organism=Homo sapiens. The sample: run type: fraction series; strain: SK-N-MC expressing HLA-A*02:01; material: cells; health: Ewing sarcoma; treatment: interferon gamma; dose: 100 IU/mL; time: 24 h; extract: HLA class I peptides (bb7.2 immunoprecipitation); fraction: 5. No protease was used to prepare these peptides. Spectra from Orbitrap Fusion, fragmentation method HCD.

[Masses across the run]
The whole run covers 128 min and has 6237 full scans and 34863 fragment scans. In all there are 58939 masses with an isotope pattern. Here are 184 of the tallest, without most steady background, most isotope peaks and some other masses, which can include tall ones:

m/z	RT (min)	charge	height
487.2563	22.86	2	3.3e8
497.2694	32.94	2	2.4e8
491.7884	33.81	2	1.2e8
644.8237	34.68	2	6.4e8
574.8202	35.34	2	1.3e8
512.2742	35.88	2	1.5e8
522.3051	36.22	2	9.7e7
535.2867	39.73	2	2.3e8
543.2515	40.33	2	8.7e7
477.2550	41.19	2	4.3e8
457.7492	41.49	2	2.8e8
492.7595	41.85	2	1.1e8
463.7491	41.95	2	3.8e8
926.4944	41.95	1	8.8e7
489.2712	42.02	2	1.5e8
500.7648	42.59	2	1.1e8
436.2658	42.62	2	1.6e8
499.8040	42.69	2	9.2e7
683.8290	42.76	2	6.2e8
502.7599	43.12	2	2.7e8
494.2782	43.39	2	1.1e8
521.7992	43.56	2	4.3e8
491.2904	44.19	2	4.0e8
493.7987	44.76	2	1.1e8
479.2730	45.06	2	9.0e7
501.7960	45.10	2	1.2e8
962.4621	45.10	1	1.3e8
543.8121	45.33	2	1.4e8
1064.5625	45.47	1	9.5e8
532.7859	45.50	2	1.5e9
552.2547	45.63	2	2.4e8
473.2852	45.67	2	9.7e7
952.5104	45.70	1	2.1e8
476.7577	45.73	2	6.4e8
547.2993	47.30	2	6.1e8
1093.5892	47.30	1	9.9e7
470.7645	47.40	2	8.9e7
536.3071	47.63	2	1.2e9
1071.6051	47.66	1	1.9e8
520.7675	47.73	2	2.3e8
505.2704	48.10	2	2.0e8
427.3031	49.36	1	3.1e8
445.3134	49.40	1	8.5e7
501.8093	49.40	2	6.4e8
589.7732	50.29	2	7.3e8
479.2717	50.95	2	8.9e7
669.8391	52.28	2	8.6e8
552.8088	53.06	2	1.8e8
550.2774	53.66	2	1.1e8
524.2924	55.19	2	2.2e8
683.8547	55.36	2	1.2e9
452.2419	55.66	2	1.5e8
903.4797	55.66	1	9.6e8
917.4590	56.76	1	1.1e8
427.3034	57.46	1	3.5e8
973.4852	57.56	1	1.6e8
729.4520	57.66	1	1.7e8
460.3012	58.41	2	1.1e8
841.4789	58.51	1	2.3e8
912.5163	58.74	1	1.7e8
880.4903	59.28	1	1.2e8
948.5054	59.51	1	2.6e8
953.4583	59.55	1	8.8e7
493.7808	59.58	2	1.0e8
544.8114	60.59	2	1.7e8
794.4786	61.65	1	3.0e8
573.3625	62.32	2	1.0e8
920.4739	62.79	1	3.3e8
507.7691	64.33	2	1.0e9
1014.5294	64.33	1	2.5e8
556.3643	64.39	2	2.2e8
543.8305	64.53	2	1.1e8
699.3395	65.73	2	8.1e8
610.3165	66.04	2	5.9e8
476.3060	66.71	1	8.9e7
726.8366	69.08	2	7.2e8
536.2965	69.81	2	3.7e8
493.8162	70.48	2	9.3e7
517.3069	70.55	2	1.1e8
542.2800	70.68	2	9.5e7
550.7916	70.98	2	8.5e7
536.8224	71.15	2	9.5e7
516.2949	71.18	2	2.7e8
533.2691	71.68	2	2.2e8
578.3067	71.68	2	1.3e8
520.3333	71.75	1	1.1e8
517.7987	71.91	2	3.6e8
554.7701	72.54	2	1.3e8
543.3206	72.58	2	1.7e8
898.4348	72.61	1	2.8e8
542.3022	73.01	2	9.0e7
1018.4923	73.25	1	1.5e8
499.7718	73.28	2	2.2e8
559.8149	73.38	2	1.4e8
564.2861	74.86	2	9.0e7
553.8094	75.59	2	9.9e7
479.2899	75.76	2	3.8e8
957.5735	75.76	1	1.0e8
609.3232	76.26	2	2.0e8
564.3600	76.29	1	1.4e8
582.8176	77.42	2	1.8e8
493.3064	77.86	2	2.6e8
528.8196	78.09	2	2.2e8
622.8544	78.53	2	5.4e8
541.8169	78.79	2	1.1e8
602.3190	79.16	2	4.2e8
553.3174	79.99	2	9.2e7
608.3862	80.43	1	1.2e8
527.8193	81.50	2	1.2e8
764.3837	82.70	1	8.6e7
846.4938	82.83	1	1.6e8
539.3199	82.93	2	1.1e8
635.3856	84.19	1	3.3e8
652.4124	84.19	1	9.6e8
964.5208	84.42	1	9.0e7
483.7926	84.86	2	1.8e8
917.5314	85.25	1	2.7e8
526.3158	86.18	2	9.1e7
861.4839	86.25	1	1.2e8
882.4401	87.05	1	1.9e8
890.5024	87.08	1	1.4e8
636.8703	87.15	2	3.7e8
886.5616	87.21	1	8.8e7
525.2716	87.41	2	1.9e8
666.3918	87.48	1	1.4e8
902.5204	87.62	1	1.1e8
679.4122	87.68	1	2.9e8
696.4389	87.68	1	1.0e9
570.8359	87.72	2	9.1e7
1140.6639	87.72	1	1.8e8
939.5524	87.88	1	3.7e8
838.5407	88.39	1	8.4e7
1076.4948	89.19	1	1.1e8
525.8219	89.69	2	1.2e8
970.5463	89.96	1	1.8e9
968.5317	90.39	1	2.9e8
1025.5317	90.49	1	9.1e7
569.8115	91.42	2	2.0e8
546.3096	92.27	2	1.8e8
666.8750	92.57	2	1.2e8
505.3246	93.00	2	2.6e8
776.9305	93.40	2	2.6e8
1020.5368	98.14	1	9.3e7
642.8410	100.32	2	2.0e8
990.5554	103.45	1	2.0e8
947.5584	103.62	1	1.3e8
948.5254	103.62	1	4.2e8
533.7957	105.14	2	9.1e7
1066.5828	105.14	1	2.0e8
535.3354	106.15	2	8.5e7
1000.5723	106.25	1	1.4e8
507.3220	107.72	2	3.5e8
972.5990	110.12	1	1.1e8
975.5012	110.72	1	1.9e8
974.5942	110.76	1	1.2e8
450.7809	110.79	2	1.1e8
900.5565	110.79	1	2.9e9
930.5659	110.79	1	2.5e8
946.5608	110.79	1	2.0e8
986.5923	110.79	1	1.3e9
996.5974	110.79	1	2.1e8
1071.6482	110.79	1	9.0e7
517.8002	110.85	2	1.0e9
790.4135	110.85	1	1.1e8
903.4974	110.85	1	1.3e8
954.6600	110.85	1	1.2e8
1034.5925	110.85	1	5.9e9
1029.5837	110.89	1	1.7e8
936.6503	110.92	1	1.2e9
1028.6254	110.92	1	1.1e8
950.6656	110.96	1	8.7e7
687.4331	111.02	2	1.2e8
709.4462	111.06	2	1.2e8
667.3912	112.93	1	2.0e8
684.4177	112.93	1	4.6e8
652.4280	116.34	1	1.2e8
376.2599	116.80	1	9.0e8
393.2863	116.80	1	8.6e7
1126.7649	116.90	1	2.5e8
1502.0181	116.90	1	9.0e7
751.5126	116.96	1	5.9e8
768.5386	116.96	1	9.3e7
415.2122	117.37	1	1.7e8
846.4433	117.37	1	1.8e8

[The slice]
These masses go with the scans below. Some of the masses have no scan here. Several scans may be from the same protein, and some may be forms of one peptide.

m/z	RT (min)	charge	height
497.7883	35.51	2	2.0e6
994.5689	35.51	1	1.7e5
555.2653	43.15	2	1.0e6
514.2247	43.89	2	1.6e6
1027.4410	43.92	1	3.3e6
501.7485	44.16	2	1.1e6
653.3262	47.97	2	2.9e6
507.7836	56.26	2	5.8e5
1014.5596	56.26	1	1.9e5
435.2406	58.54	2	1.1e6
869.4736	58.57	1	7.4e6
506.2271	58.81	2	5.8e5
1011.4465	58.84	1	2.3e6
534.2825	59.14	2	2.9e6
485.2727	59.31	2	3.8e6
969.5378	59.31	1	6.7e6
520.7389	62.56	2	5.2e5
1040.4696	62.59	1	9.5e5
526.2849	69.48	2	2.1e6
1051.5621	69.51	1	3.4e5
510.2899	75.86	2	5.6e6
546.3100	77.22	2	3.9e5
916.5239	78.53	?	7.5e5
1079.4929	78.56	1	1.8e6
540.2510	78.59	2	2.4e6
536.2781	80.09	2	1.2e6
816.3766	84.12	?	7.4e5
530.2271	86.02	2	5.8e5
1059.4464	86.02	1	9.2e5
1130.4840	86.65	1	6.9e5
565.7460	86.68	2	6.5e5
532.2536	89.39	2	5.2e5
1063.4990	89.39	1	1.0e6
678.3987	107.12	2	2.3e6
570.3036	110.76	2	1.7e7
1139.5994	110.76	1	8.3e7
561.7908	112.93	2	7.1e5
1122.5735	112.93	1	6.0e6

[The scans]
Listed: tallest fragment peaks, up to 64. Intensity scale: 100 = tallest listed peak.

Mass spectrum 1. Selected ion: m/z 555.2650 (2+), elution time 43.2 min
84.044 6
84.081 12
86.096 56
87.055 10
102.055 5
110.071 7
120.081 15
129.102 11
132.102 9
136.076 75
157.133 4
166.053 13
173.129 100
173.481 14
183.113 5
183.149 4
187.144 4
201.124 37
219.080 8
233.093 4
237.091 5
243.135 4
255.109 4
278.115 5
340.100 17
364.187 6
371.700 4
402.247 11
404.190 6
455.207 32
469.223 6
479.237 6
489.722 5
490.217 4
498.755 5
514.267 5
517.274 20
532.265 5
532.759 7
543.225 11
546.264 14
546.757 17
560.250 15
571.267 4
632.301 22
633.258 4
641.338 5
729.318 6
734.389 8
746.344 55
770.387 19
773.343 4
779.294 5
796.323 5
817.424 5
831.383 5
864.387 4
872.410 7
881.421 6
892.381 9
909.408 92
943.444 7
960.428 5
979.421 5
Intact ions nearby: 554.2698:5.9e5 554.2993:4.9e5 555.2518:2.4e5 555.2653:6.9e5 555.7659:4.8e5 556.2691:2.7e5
Matched peaks: 173.129 [a2], 909.408 [y7], 136.076 [Y immonium], 86.096 [L/I immonium], 746.344 [y6], 201.124 [b2], 455.207 [y7^2], 632.301 [y5], 517.274 [y4], 546.757 [precursor-NH3^2], 546.264 [precursor-H2O^2], 402.247 [y3], 87.055 [N immonium], 132.102 [y1], 892.381 [y7-NH3], 729.318 [y6-NH3], 364.187 [b3], 489.722 [b8^2], 278.115 [internal YN], 183.113 [b2-H2O], 864.387 [b7]
Candidates, best first:
1) SLYNDDRNL (high, 99%)

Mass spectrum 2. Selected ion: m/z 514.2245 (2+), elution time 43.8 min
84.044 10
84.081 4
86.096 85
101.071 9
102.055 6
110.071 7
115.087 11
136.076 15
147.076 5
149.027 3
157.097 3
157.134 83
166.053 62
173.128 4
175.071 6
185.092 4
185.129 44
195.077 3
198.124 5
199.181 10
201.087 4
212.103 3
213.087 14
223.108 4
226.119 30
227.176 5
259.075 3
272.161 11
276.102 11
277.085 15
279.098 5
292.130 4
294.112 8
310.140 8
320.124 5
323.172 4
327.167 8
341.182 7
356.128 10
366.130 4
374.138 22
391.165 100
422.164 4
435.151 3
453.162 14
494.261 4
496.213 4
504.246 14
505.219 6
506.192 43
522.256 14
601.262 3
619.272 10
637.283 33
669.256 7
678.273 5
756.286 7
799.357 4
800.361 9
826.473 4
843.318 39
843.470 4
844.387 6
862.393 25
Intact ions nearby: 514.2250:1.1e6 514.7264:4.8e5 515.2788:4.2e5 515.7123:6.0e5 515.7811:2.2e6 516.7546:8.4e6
Matched peaks: 391.165 [y3], 86.096 [L/I immonium], 157.134 [a2], 166.053 [y1], 185.129 [b2], 506.192 [y4], 843.318 [y7], 637.283 [b6], 226.119 [internal PQ], 862.393 [b8], 374.138 [y3-NH3], 136.076 [Y immonium], 277.085 [y2-NH3], 504.246 [b5-H2O], 213.087 [internal DP], 453.162 [internal SSYD], 522.256 [b5], 276.102 [y2-H2O], 272.161 [b3], 619.272 [b6-H2O], 84.044 [Q-NH3 immonium], 101.071 [Q immonium], 294.112 [y2], 327.167 [y3-CH4SO], 756.286 [y6], 341.182 [b4-H2O], 669.256 [y5], 505.219 [precursor-H2O^2], 102.055 [y1-CH4SO], 175.071 [internal SS], 844.387 [b8-H2O], 198.124 [internal PQ-CO], 147.076 [internal SS-CO], 279.098 [internal YD], 494.261 [a5], 185.092 [internal DP-CO], 366.130 [internal SYD]
Candidates, best first:
1) ALSSYDPQM(+15.99) (high, 99%)

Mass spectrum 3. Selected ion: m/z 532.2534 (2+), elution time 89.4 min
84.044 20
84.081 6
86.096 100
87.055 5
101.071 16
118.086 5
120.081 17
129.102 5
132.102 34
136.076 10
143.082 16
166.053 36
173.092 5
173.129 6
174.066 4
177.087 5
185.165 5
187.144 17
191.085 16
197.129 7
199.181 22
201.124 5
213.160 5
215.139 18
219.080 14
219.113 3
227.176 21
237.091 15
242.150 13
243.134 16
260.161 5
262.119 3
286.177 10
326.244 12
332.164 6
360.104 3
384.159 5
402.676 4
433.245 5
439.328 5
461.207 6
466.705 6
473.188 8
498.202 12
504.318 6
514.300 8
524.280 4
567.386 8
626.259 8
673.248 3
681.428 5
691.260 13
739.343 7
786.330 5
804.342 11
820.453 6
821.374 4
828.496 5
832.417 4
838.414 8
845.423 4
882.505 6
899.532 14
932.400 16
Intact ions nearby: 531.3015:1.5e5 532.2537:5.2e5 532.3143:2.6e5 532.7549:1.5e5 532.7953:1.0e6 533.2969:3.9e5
Matched peaks: 86.096 [L/I immonium], 132.102 [y1], 84.044 [E-H2O immonium], 191.085 [a2], 243.134 [y2-NH3], 932.400 [b8], 101.071 [Q immonium], 219.080 [b2], 691.260 [b6], 242.150 [y2-H2O], 804.342 [b7], 473.188 [internal LEDD], 461.207 [b4], 332.164 [b3], 260.161 [y2], 786.330 [b7-H2O], 845.423 [y7], 360.104 [internal EDD], 673.248 [b6-H2O]
Candidates, best first:
1) SMLEDDLQL (high, 99%)

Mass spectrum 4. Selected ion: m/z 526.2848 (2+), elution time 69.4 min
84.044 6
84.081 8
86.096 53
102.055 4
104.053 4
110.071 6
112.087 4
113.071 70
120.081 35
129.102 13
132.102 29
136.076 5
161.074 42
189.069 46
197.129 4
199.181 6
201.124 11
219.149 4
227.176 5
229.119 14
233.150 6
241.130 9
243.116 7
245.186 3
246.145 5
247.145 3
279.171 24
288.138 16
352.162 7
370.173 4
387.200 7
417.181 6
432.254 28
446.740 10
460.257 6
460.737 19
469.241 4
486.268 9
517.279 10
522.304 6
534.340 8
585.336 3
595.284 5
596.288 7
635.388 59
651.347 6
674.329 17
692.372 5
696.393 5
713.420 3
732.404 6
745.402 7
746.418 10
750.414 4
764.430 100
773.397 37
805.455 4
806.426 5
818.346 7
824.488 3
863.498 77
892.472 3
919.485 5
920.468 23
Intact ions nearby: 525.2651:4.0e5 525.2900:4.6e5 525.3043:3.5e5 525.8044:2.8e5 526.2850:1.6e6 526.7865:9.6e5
Matched peaks: 764.430 [y6], 863.498 [y7], 635.388 [y5], 86.096 [L/I immonium], 189.069 [b2], 161.074 [a2], 773.397 [b7], 120.081 [F immonium], 132.102 [y1], 432.254 [y7^2], 279.171 [y2], 920.468 [b8], 460.737 [b8^2], 674.329 [b6], 288.138 [b3], 229.119 [internal VE], 201.124 [internal VE-CO], 517.279 [precursor-H2O^2], 746.418 [y6-H2O], 486.268 [internal VETR], 534.340 [y4], 387.200 [b7^2], 745.402 [a7], 84.044 [E-H2O immonium], 417.181 [b4], 112.087 [R-NH3 immonium], 104.053 [M immonium], 102.055 [E immonium], 219.149 [internal VF-CO], 892.472 [a8], 247.145 [internal VF]
Candidates, best first:
1) GMVETRVFL (high, 99%)

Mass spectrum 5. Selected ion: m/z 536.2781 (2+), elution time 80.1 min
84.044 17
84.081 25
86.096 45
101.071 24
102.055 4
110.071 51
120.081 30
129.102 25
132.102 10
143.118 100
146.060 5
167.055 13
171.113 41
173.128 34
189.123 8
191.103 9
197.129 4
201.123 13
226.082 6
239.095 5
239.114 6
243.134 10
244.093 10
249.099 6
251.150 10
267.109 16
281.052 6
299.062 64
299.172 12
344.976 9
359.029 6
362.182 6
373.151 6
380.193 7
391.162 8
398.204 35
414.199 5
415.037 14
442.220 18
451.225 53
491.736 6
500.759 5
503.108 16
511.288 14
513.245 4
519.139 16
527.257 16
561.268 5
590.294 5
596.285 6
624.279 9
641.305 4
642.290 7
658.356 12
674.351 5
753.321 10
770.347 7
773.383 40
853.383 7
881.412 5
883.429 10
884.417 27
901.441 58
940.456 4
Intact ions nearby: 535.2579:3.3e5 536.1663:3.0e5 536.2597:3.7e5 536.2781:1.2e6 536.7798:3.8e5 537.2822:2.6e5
Matched peaks: 143.118 [a2], 901.441 [y7], 451.225 [y7^2], 110.071 [H immonium], 86.096 [L/I immonium], 171.113 [b2], 773.383 [y6], 398.204 [y3], 120.081 [F immonium], 884.417 [y7-NH3], 101.071 [Q immonium], 442.220 [y7-H2O^2], 84.044 [E-H2O immonium], 267.109 [internal HE], 511.288 [y4], 658.356 [y5], 299.172 [b3], 243.134 [y2-H2O], 883.429 [y7-H2O], 251.150 [internal LH], 132.102 [y1], 244.093 [internal QD], 391.162 [internal QDF], 380.193 [y3-H2O], 249.099 [internal HE-H2O], 239.114 [internal HE-CO], 561.268 [b5], 414.199 [b4], 500.759 [y8^2], 674.351 [b6], 102.055 [E immonium], 513.245 [internal DFLH], 940.456 [b8]
Candidates, best first:
1) AVQDFLHEI (high, 99%)

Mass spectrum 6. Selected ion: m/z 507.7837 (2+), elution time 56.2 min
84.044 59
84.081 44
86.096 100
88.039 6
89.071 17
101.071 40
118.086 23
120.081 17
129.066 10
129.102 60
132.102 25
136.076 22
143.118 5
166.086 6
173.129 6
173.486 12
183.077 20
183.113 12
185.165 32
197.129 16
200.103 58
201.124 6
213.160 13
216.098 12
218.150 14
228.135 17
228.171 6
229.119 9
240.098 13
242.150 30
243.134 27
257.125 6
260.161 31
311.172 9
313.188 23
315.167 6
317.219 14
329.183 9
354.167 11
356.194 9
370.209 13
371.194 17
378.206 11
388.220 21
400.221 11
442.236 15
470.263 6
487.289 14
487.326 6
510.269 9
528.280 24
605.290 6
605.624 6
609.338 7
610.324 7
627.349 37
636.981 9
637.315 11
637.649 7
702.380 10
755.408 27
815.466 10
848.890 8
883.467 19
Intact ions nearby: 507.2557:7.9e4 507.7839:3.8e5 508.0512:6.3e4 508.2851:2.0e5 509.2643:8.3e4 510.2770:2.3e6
Matched peaks: 86.096 [L/I immonium], 84.044 [Q-NH3 immonium], 200.103 [b2], 101.071 [Q immonium], 627.349 [b6], 260.161 [y2], 242.150 [y2-H2O], 243.134 [y2-NH3], 755.408 [b7], 132.102 [y1], 528.280 [b5], 313.188 [b3], 388.220 [y3], 183.077 [b2-NH3], 883.467 [b8], 371.194 [y3-NH3], 228.135 [internal QV], 487.289 [y4], 370.209 [y3-H2O], 216.098 [internal SQ], 183.113 [internal LS-H2O], 400.221 [b4], 815.466 [y7], 702.380 [y6], 510.269 [b5-H2O], 311.172 [internal QLS-H2O], 356.194 [internal QVQ], 329.183 [internal QLS], 609.338 [b6-H2O], 610.324 [b6-NH3], 257.125 [internal QQ], 173.129 [internal LS-CO], 470.263 [y4-NH3], 201.124 [internal LS], 315.167 [internal SQV]
Candidates, best first:
1) AQLSQVQQL (high, 99%)

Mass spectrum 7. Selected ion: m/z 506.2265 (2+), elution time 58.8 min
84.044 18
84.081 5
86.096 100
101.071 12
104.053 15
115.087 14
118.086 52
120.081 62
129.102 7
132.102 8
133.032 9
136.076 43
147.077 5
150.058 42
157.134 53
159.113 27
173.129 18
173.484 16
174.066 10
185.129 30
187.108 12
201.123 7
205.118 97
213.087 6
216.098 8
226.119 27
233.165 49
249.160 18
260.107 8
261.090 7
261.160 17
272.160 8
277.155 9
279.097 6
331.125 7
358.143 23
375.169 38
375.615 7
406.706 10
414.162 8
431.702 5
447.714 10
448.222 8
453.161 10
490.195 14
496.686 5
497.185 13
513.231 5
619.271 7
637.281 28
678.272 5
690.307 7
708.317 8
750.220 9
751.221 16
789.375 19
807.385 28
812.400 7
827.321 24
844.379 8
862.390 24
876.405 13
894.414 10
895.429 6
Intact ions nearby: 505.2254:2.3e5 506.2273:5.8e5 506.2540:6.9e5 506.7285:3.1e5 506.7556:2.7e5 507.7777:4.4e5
Relative to scan 2, the neutral mass is about 16.00 Da lighter. Shared peaks include scan 2's b2, b3, b6 and b8. Shifted by that mass: scan 2's y1 to 150.058, y3 to 375.169, y4 to 490.195, y7 to 827.321.
Matched peaks: 86.096 [L/I immonium], 157.134 [a2], 136.076 [Y immonium], 150.058 [y1], 375.169 [y3], 185.129 [b2], 637.281 [b6], 827.321 [y7], 862.390 [b8], 358.143 [y3-NH3], 84.044 [Q-NH3 immonium], 104.053 [M immonium], 490.195 [y4], 101.071 [Q immonium], 453.161 [internal SSYD], 260.107 [y2-H2O], 272.160 [b3], 844.379 [b8-H2O], 619.271 [b6-H2O], 261.090 [y2-NH3]
Candidates, best first:
1) ALSSYDPQM (high, 99%)

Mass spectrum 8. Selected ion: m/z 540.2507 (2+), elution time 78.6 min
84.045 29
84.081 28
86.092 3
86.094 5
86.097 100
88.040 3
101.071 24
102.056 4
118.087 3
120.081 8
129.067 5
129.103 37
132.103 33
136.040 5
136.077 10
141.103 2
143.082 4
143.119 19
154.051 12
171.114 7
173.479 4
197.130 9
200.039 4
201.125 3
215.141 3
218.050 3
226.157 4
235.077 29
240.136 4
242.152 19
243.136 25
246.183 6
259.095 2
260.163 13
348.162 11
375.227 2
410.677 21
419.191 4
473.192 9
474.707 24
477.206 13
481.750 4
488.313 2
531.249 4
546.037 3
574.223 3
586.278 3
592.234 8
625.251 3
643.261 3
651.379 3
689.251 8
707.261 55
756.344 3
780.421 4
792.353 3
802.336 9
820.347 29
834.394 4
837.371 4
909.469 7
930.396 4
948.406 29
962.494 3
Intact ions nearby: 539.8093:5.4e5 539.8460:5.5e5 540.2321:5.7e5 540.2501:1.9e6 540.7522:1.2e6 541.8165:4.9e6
Against scan 3, the neutral mass is about 15.99 Da heavier. The peaks in common include that scan's y1 and y2. Shifted by that mass: that scan's b2 to 235.077, b3 to 348.162, b4 to 477.206, b6 to 707.261, b7 to 820.347.
Matched peaks: 86.097 [L/I immonium], 707.261 [b6], 132.103 [y1], 820.347 [b7], 235.077 [b2], 84.045 [E-H2O immonium], 948.406 [b8], 243.136 [y2-NH3], 101.071 [Q immonium], 242.152 [y2-H2O], 260.163 [y2], 477.206 [b4], 348.162 [b3], 473.192 [internal LEDD], 802.336 [b7-H2O], 689.251 [b6-H2O], 592.234 [b5], 531.249 [precursor-H2O^2], 102.056 [E immonium], 930.396 [b8-H2O], 643.261 [b6-CH4SO], 88.040 [D immonium], 756.344 [b7-CH4SO], 574.223 [b5-H2O], 792.353 [a7], 586.278 [y5-NH3]
Candidates, best first:
1) SM(+15.99)LEDDLQL (high, 99%)
Looks chimeric with: GLEEYLEKV/2 at m/z 540.29, with 118.087 [y1], 171.114 [b2], 246.183 [y2], 375.227 [y3], 488.313 [y4], 651.379 [y5], 780.421 [y6], 834.394 [b7], 909.469 [y7], 962.494 [b8]

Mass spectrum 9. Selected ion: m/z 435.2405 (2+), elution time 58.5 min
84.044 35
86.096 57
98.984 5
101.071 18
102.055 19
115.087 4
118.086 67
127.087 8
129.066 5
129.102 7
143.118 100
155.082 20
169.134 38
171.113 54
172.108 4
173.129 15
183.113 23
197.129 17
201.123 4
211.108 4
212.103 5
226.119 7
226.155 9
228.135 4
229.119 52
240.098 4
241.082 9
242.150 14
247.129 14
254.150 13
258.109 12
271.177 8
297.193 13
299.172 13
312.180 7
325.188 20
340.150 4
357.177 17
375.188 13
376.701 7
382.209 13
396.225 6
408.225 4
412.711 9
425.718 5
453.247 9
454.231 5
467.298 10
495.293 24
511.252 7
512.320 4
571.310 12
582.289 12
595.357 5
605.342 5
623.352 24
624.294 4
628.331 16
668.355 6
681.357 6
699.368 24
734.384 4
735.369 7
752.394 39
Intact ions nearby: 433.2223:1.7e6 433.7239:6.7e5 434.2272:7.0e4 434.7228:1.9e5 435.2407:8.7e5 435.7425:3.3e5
Matched peaks: 143.118 [a2], 118.086 [y1], 86.096 [L/I immonium], 171.113 [b2], 229.119 [y2-H2O], 752.394 [b8], 169.134 [internal PV-CO], 84.044 [E-H2O immonium], 495.293 [b6], 699.368 [y7], 623.352 [b7], 325.188 [internal PVQ], 155.082 [internal GP], 102.055 [E immonium], 101.071 [Q immonium], 197.129 [internal PV], 357.177 [y3-H2O], 628.331 [y6], 242.150 [b3], 247.129 [y2], 382.209 [internal GPVQ], 299.172 [b4], 254.150 [internal GPV], 375.188 [y3], 571.310 [y5], 258.109 [internal QE], 467.298 [a6], 271.177 [a4], 127.087 [internal GP-CO], 226.119 [internal AGP], 735.369 [b8-NH3], 681.357 [y7-H2O], 396.225 [b5], 129.066 [internal AG], 605.342 [b7-H2O], 595.357 [a7], 454.231 [internal PVQE], 228.135 [internal VQ], 734.384 [b8-H2O], 240.098 [internal QE-H2O]
Candidates, best first:
1) GLAGPVQEV (high, 99%)

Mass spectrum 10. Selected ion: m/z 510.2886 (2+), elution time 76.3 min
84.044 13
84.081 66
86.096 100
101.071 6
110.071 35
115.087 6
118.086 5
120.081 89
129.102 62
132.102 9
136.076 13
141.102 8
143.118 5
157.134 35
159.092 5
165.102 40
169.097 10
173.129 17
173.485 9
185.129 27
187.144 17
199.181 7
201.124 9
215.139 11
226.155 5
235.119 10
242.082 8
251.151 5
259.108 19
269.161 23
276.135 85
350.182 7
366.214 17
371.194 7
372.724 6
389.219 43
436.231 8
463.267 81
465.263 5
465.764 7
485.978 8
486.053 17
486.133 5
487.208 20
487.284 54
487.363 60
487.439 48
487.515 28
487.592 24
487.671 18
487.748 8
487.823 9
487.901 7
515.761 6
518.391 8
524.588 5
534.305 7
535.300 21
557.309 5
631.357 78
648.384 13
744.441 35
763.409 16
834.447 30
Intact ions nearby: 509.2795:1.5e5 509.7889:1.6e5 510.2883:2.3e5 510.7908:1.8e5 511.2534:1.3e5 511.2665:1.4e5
Matched peaks: 86.096 [L/I immonium], 120.081 [F immonium], 276.135 [b2], 463.267 [y4], 631.357 [y6], 389.219 [b3], 110.071 [H immonium], 744.441 [y7], 269.161 [y2], 259.108 [b2-NH3], 366.214 [y3], 84.044 [Q-NH3 immonium], 169.097 [internal PA], 235.119 [internal PH], 132.102 [y1], 141.102 [internal PA-CO], 436.231 [b8-NH3^2], 534.305 [y5], 101.071 [Q immonium], 372.724 [y7^2], 557.309 [b5], 251.151 [y2-H2O]
Candidates, best first:
1) FQLPAPPHI (high, 99%)

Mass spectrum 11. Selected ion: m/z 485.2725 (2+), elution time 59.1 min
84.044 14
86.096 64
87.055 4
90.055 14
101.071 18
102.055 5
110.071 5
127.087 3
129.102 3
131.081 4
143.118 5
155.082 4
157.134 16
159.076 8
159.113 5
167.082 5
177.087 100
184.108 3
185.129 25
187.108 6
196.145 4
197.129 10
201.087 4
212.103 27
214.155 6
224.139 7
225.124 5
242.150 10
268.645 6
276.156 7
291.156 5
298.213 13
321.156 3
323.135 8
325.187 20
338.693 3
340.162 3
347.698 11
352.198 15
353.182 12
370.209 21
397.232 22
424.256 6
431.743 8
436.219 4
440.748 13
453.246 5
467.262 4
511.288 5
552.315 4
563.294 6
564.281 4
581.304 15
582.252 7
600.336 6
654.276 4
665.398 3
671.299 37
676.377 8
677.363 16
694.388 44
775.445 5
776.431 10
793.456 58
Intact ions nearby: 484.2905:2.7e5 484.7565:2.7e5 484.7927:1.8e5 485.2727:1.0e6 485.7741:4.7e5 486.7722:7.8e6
Matched peaks: 177.087 [y2], 86.096 [L/I immonium], 793.456 [b7], 694.388 [b6], 212.103 [internal PN], 370.209 [b3], 325.187 [internal PNL], 101.071 [a1], 677.363 [b6-NH3], 581.304 [b5], 352.198 [b3-H2O], 90.055 [y1], 84.044 [Q-NH3 immonium], 353.182 [b3-NH3], 242.150 [b2], 776.431 [b7-NH3], 676.377 [b6-H2O], 159.076 [y2-H2O], 224.139 [b2-H2O], 276.156 [y3], 600.336 [y6], 424.256 [internal PNLV], 187.108 [internal VS], 563.294 [b5-H2O], 214.155 [a2], 453.246 [internal LQPN], 159.113 [internal VS-CO], 511.288 [internal PNLVS], 225.124 [b2-NH3], 775.445 [b7-H2O], 87.055 [N immonium], 467.262 [b4], 564.281 [b5-NH3], 340.162 [internal QPN], 184.108 [internal PN-CO]
Candidates, best first:
1) QLQPNLVSA (high, 99%)

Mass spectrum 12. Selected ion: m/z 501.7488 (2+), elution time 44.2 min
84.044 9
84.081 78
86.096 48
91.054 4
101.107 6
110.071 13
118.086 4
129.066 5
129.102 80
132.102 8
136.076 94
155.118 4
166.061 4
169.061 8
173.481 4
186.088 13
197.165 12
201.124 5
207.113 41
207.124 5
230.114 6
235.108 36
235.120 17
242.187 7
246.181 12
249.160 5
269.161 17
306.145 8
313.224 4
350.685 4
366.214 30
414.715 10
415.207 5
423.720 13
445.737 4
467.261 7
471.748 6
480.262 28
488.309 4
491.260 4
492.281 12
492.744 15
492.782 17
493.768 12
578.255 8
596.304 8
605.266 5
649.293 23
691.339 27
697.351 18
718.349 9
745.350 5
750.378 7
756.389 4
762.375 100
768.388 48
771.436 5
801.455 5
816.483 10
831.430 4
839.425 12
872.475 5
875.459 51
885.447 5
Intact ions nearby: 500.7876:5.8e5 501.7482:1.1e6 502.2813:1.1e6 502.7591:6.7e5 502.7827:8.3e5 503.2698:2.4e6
Matched peaks: 136.076 [Y immonium], 86.096 [L/I immonium], 768.388 [y7], 207.113 [a2], 235.108 [b2], 366.214 [y3], 697.351 [y6], 269.161 [y2], 492.744 [precursor-H2O^2], 110.071 [H immonium], 839.425 [y8], 84.044 [E-H2O immonium], 132.102 [y1], 596.304 [y5], 306.145 [b3], 467.261 [y4], 750.378 [y7-H2O]
Candidates, best first:
1) YAATETPHL (high, 99%)

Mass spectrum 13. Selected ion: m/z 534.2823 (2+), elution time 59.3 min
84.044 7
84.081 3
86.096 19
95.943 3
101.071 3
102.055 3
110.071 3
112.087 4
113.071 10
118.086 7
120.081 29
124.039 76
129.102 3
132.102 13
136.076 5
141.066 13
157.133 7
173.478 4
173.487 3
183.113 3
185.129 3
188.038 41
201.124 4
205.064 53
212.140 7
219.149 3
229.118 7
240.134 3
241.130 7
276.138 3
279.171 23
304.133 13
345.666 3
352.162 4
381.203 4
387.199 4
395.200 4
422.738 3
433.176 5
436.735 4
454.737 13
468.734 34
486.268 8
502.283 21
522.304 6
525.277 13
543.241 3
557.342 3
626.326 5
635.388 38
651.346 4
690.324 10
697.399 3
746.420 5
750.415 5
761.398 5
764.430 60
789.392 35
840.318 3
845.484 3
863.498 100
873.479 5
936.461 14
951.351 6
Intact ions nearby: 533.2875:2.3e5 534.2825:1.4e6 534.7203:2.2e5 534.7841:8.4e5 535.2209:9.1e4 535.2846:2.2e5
Against scan 4, the neutral mass is about 15.99 Da heavier. Recurring here: that scan's y1, y2, y5, y6 and y7. Moved by the same mass: scan 4's b2 to 205.064, b3 to 304.133, b4 to 433.176, b6 to 690.324, b7 to 789.392.
Matched peaks: 863.498 [y7], 764.430 [y6], 205.064 [b2], 635.388 [y5], 789.392 [b7], 468.734 [b8^2], 120.081 [F immonium], 279.171 [y2], 502.283 [precursor-CH4SO^2], 86.096 [L/I immonium], 936.461 [b8], 141.066 [b2-CH4SO], 304.133 [b3], 525.277 [precursor-H2O^2], 132.102 [y1], 690.324 [b6], 486.268 [internal VETR], 229.118 [internal VE], 84.044 [E-H2O immonium], 746.420 [y6-H2O], 626.326 [b6-CH4SO], 433.176 [b4], 761.398 [a7], 395.200 [b7^2], 201.124 [internal VE-CO], 112.087 [R-NH3 immonium], 387.199 [internal ETR], 345.666 [b6^2], 102.055 [E immonium], 845.484 [y7-H2O], 240.134 [b3-CH4SO], 276.138 [a3]
Candidates, best first:
1) GM(+15.99)VETRVFL (high, 99%)

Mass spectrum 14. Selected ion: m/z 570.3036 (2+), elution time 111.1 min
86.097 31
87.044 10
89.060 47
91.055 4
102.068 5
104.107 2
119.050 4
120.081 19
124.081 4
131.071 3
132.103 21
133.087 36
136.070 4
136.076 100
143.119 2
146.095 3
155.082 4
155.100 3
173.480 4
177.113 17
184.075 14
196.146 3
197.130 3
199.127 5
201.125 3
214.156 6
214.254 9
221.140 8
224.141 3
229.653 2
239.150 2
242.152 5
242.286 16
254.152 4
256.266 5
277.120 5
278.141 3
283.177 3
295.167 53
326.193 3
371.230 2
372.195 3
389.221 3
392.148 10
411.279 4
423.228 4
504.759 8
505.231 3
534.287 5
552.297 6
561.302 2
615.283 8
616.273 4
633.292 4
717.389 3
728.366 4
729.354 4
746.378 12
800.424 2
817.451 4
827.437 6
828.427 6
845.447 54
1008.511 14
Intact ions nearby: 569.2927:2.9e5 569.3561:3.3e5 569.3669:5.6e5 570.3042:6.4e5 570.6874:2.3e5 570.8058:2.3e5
Matched peaks: 136.076 [Y immonium], 845.447 [b7], 295.167 [y2], 86.097 [L/I immonium], 132.103 [y1], 120.081 [F immonium], 1008.511 [b8], 746.378 [b6], 392.148 [internal FED], 615.283 [b5-H2O], 827.437 [b7-H2O], 828.427 [b7-NH3], 214.156 [a2], 242.152 [b2], 277.120 [internal FE], 728.366 [b6-H2O], 633.292 [b5], 817.451 [a7], 729.354 [b6-NH3], 224.141 [b2-H2O], 505.231 [internal LFED], 372.195 [b3-NH3], 389.221 [b3], 561.302 [precursor-H2O^2]
Candidates, best first:
1) QLFEDLVYL (high, 99%)

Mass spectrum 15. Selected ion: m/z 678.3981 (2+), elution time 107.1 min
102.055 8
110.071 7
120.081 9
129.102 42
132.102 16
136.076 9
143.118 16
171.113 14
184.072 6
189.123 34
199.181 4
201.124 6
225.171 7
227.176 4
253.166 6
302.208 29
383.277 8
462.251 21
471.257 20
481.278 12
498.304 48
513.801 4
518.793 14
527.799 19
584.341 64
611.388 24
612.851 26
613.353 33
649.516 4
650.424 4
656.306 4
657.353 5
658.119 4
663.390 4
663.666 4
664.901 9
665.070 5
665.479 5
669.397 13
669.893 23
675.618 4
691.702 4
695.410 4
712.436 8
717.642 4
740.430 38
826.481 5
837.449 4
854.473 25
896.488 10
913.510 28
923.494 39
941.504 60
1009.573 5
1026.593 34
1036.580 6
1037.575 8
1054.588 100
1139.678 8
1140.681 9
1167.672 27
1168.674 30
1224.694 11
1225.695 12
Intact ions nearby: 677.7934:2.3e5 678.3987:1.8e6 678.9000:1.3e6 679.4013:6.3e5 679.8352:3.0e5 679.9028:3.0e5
Matched peaks: 1054.588 [b9], 584.341 [b10^2], 941.504 [b8], 498.304 [b4], 923.494 [b8-H2O], 740.430 [b6], 1026.593 [a9], 189.123 [y2], 613.353 [b11^2+i], 1168.674 [b10+i], 302.208 [y3], 913.510 [a8], 1167.672 [b10], 612.851 [b11^2], 854.473 [b7], 611.388 [b5], 462.251 [b8-H2O^2], 471.257 [b8^2], 527.799 [b9^2], 132.102 [y1], 518.793 [b9-H2O^2], 171.113 [y2-H2O], 669.397 [precursor-H2O^2], 481.278 [b4-NH3], 1225.695 [b11+i], 1224.694 [b11], 1140.681 [a10+i], 1139.678 [a10], 383.277 [b3], 102.055 [E immonium], 712.436 [a6], 1036.580 [b9-H2O], 201.124 [internal SL], 253.166 [b2-NH3], 826.481 [a7], 227.176 [internal LL], 837.449 [b7-NH3], 199.181 [internal LL-CO]
Candidates, best first:
1) RLLDLENSLLGL (high, 99%)

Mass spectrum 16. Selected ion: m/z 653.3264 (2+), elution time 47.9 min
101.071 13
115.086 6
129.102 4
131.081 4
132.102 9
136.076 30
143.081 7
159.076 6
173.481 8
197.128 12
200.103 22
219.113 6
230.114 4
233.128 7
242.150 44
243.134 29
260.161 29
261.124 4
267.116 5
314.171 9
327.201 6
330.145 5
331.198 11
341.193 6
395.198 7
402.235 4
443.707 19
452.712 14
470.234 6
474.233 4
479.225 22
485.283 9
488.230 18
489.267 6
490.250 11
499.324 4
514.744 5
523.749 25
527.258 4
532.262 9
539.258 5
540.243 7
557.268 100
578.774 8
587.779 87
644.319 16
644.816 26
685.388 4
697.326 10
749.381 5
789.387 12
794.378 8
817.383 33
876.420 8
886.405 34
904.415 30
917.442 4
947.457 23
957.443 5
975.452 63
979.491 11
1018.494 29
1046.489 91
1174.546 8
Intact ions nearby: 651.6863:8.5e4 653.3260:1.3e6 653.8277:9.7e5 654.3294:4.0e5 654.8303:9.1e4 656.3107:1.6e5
Matched peaks: 557.268 [b5], 1046.489 [b10], 587.779 [b11^2], 975.452 [b9], 242.150 [y2-H2O], 886.405 [b8-H2O], 817.383 [b7], 136.076 [Y immonium], 904.415 [b8], 260.161 [y2], 1018.494 [a10], 243.134 [y2-NH3], 644.816 [precursor-NH3^2], 523.749 [b10^2], 947.457 [a9], 479.225 [b9-H2O^2], 200.103 [internal AQ], 443.707 [b8-H2O^2], 488.230 [b9^2], 644.319 [precursor-H2O^2], 452.712 [b8^2], 101.071 [Q immonium], 789.387 [a7], 331.198 [y3], 132.102 [y1], 314.171 [y3-NH3], 1174.546 [b11], 578.774 [b11-H2O^2], 876.420 [a8], 143.081 [internal AA], 233.128 [internal PY-CO], 540.243 [b5-NH3], 489.267 [y5], 115.086 [internal AA-CO], 159.076 [internal SA], 341.193 [b3], 470.234 [internal PRTD], 957.443 [b9-H2O], 514.744 [b10-H2O^2], 539.258 [b5-H2O], 749.381 [y7], 261.124 [internal PY], 131.081 [internal SA-CO], 230.114 [internal SAA], 402.235 [y4]
Candidates, best first:
1) SPRTDPYSAAQL (high, 99%)

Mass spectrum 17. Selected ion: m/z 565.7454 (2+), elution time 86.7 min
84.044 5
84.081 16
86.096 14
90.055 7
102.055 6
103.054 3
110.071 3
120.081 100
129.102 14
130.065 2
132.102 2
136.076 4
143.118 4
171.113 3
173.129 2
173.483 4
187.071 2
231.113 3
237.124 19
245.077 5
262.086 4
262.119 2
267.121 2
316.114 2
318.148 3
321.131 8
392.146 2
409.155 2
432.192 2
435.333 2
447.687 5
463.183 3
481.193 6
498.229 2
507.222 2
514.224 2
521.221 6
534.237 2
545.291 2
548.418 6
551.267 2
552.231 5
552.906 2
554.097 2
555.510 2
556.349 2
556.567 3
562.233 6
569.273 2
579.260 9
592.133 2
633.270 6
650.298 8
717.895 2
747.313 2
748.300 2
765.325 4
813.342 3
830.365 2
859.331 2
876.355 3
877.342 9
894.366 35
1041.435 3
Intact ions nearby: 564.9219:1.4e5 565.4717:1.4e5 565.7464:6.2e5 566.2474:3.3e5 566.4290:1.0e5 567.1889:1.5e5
Matched peaks: 120.081 [F immonium], 894.366 [b8], 237.124 [y2], 86.096 [L/I immonium], 579.260 [b5], 877.342 [b8-NH3], 650.298 [b6], 90.055 [y1], 102.055 [E immonium], 562.233 [b5-NH3], 481.193 [y4], 633.270 [b6-NH3], 552.231 [y5], 84.044 [E-H2O immonium], 245.077 [internal DE], 143.118 [a2], 262.086 [internal M(+15.99)N], 765.325 [b7], 876.355 [b8-H2O], 1041.435 [b9], 463.183 [y4-H2O], 171.113 [b2], 813.342 [y7], 318.148 [b3], 392.146 [internal DEF], 748.300 [b7-NH3], 551.267 [a5], 187.071 [internal AD], 830.365 [b8-CH4SO], 316.114 [internal ADE], 747.313 [b7-H2O], 409.155 [internal M(+15.99)NF], 432.192 [b4], 262.119 [internal NF]
Candidates, best first:
1) GLM(+15.99)NFADEFA (high, 99%)

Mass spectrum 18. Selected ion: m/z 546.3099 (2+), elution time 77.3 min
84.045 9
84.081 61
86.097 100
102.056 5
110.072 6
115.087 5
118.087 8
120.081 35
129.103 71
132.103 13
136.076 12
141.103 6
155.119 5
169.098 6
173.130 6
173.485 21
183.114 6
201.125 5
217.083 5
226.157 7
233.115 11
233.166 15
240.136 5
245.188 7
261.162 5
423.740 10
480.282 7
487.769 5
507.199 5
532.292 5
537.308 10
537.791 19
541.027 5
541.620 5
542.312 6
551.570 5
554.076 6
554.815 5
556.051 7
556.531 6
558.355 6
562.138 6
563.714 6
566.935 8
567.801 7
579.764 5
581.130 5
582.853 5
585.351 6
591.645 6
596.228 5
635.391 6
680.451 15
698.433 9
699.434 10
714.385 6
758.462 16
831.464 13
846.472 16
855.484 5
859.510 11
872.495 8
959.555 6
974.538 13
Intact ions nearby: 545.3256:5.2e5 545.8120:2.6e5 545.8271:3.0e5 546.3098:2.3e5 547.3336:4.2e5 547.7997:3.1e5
Matched peaks: 86.097 [L/I immonium], 120.081 [F immonium], 758.462 [b6], 233.166 [a2], 831.464 [y7], 974.538 [b8], 859.510 [b7], 233.115 [y2], 537.308 [precursor-H2O^2], 118.087 [y1], 261.162 [b2], 487.769 [b8^2], 532.292 [b4]
Candidates, best first:
1) FIDRILTDV (high, 98%)

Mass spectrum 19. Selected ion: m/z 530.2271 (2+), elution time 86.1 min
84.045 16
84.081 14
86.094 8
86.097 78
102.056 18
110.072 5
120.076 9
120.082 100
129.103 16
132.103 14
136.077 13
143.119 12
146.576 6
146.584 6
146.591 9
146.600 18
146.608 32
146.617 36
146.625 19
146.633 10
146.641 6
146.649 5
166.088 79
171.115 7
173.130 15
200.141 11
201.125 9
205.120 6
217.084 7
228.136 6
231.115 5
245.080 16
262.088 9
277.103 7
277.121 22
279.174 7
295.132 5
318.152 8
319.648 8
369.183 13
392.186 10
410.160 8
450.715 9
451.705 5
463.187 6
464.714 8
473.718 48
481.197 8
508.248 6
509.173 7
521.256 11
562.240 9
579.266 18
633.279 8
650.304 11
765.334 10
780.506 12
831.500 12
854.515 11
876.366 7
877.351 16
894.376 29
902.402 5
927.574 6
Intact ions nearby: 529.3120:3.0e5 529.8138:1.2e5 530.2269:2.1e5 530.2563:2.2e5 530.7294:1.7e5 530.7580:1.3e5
Against scan 17, this peptide measures about 71.04 Da lighter. Recurring here: that scan's b2, b3, b5, b6, b7 and b8. Shifted by that mass: scan 17's y2 to 166.088 (y1 here), y4 to 410.160 (y3 here), y5 to 481.197 (y4 here).
Matched peaks: 120.082 [F immonium], 166.088 [y1], 86.097 [L/I immonium], 894.376 [b8], 277.121 [y2-H2O], 102.056 [E immonium], 579.266 [b5], 84.045 [E-H2O immonium], 245.080 [internal DE], 877.351 [b8-NH3], 143.119 [a2], 650.304 [b6], 765.334 [b7], 262.088 [internal M(+15.99)N], 562.240 [b5-NH3], 633.279 [b6-NH3], 410.160 [y3], 481.197 [y4], 318.152 [b3], 876.366 [b8-H2O], 217.084 [internal DE-CO], 171.115 [b2], 463.187 [y4-H2O], 295.132 [y2]
Candidates, best first:
1) GLM(+15.99)NFADEF (high, 99%)

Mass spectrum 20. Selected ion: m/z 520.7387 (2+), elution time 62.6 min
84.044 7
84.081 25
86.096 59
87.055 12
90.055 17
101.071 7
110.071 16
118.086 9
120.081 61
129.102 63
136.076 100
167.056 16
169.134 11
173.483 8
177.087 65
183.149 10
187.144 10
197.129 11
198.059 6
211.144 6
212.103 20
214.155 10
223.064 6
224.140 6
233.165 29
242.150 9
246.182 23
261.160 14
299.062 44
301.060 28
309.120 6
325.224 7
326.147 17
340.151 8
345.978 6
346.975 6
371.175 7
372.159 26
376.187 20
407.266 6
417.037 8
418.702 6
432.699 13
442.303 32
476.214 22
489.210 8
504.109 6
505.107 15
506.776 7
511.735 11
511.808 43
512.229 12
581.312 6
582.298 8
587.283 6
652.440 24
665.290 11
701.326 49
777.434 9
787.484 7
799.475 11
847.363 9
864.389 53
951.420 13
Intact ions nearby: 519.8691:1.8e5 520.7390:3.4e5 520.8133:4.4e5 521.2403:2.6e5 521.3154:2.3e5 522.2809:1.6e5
Matched peaks: 136.076 [Y immonium], 177.087 [y2], 120.081 [F immonium], 86.096 [L/I immonium], 864.389 [b7], 701.326 [b6], 233.165 [a2], 376.187 [b3], 212.103 [internal PN], 90.055 [y1], 326.147 [internal PNN], 261.160 [b2], 951.420 [b8], 512.229 [precursor-NH3^2], 87.055 [N immonium], 665.290 [y6], 511.735 [precursor-H2O^2], 847.363 [b7-NH3], 340.151 [y3], 489.210 [internal PNNY], 587.283 [b5]
Candidates, best first:
1) FLDPNNYSA (high, 99%)

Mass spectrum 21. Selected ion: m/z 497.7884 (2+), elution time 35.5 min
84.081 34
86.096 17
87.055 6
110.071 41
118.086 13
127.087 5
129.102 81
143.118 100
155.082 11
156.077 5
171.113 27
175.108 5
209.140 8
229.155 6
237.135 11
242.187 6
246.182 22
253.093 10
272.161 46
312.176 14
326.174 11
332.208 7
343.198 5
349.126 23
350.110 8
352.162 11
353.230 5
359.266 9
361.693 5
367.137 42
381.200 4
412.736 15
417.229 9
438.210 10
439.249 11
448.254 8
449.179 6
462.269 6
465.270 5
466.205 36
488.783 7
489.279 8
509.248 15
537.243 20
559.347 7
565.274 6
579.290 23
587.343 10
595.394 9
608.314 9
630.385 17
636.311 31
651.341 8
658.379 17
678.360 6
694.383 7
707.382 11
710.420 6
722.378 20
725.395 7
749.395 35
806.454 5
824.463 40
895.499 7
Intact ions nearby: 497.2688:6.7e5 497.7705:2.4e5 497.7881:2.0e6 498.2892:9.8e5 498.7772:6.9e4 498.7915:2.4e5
Matched peaks: 143.118 [a2], 367.137 [internal NDH], 110.071 [H immonium], 824.463 [y7], 466.205 [internal VNDH], 749.395 [b7], 84.081 [K-NH3 immonium], 636.311 [b6], 171.113 [b2], 246.182 [y2], 537.243 [b5], 86.096 [L/I immonium], 509.248 [a5], 412.736 [y7^2], 118.086 [y1], 352.162 [internal DHV], 439.249 [b8^2], 237.135 [internal HV], 253.093 [internal DH], 608.314 [a6], 595.394 [y5], 359.266 [y3], 209.140 [internal HV-CO], 489.279 [precursor-NH3^2], 488.783 [precursor-H2O^2], 462.269 [y8^2], 710.420 [y6], 242.187 [internal LK], 229.155 [y2-NH3], 87.055 [N immonium], 806.454 [y7-H2O]
Candidates, best first:
1) AVNDHVLKV (high, 99%)

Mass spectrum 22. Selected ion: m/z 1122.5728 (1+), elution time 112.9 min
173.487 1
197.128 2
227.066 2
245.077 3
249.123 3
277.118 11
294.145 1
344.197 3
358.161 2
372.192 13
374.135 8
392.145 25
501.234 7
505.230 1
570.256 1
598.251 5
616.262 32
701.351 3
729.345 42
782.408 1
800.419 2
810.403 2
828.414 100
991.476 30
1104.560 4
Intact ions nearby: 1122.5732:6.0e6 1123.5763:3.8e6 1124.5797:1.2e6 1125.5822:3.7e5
Compared with scan 14, this peptide measures about 17.03 Da lighter. Moved by the same mass: scan 14's b3 to 372.192, b5 to 616.262, b6 to 729.345, b7 to 828.414, b8 to 991.476.
Matched peaks: 828.414 [b7], 729.345 [b6], 616.262 [b5], 991.476 [b8], 392.145 [internal FED], 372.192 [b3], 277.118 [internal FE], 374.135 [internal FED-H2O], 501.234 [b4], 598.251 [b5-H2O], 1104.560 [precursor-H2O], 249.123 [internal FE-CO], 344.197 [a3], 245.077 [internal ED], 701.351 [a6], 800.419 [a7], 227.066 [internal ED-H2O], 197.128 [a2], 358.161 [internal EDL], 810.403 [b7-H2O], 505.230 [internal LFED]
Candidates, best first:
1) (-17.03)-QLFEDLVYL (high, 99%)

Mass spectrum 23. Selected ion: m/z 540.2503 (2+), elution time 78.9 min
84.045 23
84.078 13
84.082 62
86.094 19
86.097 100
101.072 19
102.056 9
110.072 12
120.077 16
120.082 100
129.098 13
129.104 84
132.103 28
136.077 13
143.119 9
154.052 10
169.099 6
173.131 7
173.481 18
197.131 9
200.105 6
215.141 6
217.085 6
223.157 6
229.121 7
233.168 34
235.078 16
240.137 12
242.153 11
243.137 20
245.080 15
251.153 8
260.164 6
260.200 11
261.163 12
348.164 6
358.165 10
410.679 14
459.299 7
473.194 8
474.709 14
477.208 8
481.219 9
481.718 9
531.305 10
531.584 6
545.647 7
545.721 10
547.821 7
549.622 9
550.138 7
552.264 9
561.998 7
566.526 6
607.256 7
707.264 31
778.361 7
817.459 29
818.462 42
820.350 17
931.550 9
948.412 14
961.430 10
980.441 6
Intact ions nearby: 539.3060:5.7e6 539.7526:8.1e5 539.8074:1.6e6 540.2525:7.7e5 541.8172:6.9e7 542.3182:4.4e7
Same precursor as scan 8 and at about the same time. Shared peaks include that scan's b2, b3, b4, b6, b7, b8, y1 and y2.
Matched peaks: 86.097 [L/I immonium], 707.264 [b6], 132.103 [y1], 84.045 [E-H2O immonium], 243.137 [y2-NH3], 101.072 [Q immonium], 820.350 [b7], 235.078 [b2], 948.412 [b8], 242.153 [y2-H2O], 358.165 [internal LED], 102.056 [E immonium], 477.208 [b4], 473.194 [internal LEDD], 348.164 [b3], 260.164 [y2]
Candidates, best first:
1) SM(+15.99)LEDDLQL (high, 99%)

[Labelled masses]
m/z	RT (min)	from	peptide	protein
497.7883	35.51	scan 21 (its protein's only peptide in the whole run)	AVNDHVLKV	BRWD1 (rests on one peptide)
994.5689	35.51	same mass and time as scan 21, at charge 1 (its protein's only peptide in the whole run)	AVNDHVLKV	BRWD1 (rests on one peptide)
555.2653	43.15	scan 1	SLYNDDRNL	AFF1
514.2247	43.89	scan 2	ALSSYDPQM(+15.99)	URB1
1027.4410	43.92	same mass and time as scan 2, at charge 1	ALSSYDPQM(+15.99)	URB1
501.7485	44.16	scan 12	YAATETPHL	CIBAR1
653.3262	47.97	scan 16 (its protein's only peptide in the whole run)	SPRTDPYSAAQL	ZIC2 (rests on one peptide)
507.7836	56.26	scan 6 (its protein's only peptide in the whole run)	AQLSQVQQL	KRT12 (or a close relative), a contaminant (rests on one peptide)
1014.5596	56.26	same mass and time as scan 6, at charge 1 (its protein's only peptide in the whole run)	AQLSQVQQL	KRT12 (or a close relative), a contaminant (rests on one peptide)
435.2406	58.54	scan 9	GLAGPVQEV	URB1
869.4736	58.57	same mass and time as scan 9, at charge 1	GLAGPVQEV	URB1
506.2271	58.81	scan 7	ALSSYDPQM	URB1
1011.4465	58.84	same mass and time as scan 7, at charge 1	ALSSYDPQM	URB1
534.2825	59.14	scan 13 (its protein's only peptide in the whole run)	GM(+15.99)VETRVFL	GNA13 (rests on one peptide)
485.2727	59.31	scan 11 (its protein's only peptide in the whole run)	QLQPNLVSA	THAP11 (rests on one peptide)
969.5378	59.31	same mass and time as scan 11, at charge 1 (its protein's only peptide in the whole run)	QLQPNLVSA	THAP11 (rests on one peptide)
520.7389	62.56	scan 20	FLDPNNYSA	PXK
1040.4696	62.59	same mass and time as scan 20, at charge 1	FLDPNNYSA	PXK
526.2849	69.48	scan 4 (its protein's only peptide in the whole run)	GMVETRVFL	GNA13 (rests on one peptide)
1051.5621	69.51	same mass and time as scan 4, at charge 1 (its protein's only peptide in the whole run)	GMVETRVFL	GNA13 (rests on one peptide)
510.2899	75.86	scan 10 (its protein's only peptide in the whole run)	FQLPAPPHI	NCBP1 (rests on one peptide)
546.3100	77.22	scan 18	FIDRILTDV	ATR
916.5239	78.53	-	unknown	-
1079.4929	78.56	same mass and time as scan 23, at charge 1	SM(+15.99)LEDDLQL	AFF1
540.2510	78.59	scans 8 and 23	SM(+15.99)LEDDLQL	AFF1
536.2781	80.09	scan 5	AVQDFLHEI	ATR
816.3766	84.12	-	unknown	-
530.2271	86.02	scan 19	GLM(+15.99)NFADEF	CIBAR1
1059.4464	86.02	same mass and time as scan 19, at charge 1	GLM(+15.99)NFADEF	CIBAR1
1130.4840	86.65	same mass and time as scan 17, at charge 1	GLM(+15.99)NFADEFA	CIBAR1
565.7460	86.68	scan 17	GLM(+15.99)NFADEFA	CIBAR1
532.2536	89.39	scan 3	SMLEDDLQL	AFF1
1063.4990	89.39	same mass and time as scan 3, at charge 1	SMLEDDLQL	AFF1
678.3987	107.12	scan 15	RLLDLENSLLGL	PXK
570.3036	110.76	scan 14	QLFEDLVYL	ATR
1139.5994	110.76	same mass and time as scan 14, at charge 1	QLFEDLVYL	ATR
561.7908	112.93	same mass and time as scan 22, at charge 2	(-17.03)-QLFEDLVYL	ATR
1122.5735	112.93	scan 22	(-17.03)-QLFEDLVYL	ATR

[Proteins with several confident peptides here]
- Scans 1, 3, 8 and 23: 2 peptides of AF4/FMR2 family member 1 (AFF1, P51825). These scans cover residues 6-14 and 421-429 of its 1210 residues.
- Scans 2, 7 and 9: 2 peptides of Nucleolar pre-ribosomal-associated protein 1 (URB1, O60287). These scans cover residues 1674-1682 and 2161-2169 of its 2271 residues.
- Scans 5, 14, 18 and 22: 3 peptides of Serine/threonine-protein kinase ATR (ATR, Q13535). These scans cover residues 40-48, 151-159 and 1244-1252 of its 2644 residues.
- Scans 12, 17 and 19: 3 peptides of CBY1-interacting BAR domain-containing protein 1 (CIBAR1, A1XBS5). These scans cover residues 58-66 and 69-78 of its 289 residues.
- Scans 15 and 20: 2 peptides of PX domain-containing protein kinase-like protein (PXK, Q7Z7A4). These scans cover residues 118-126 and 302-313 of its 578 residues.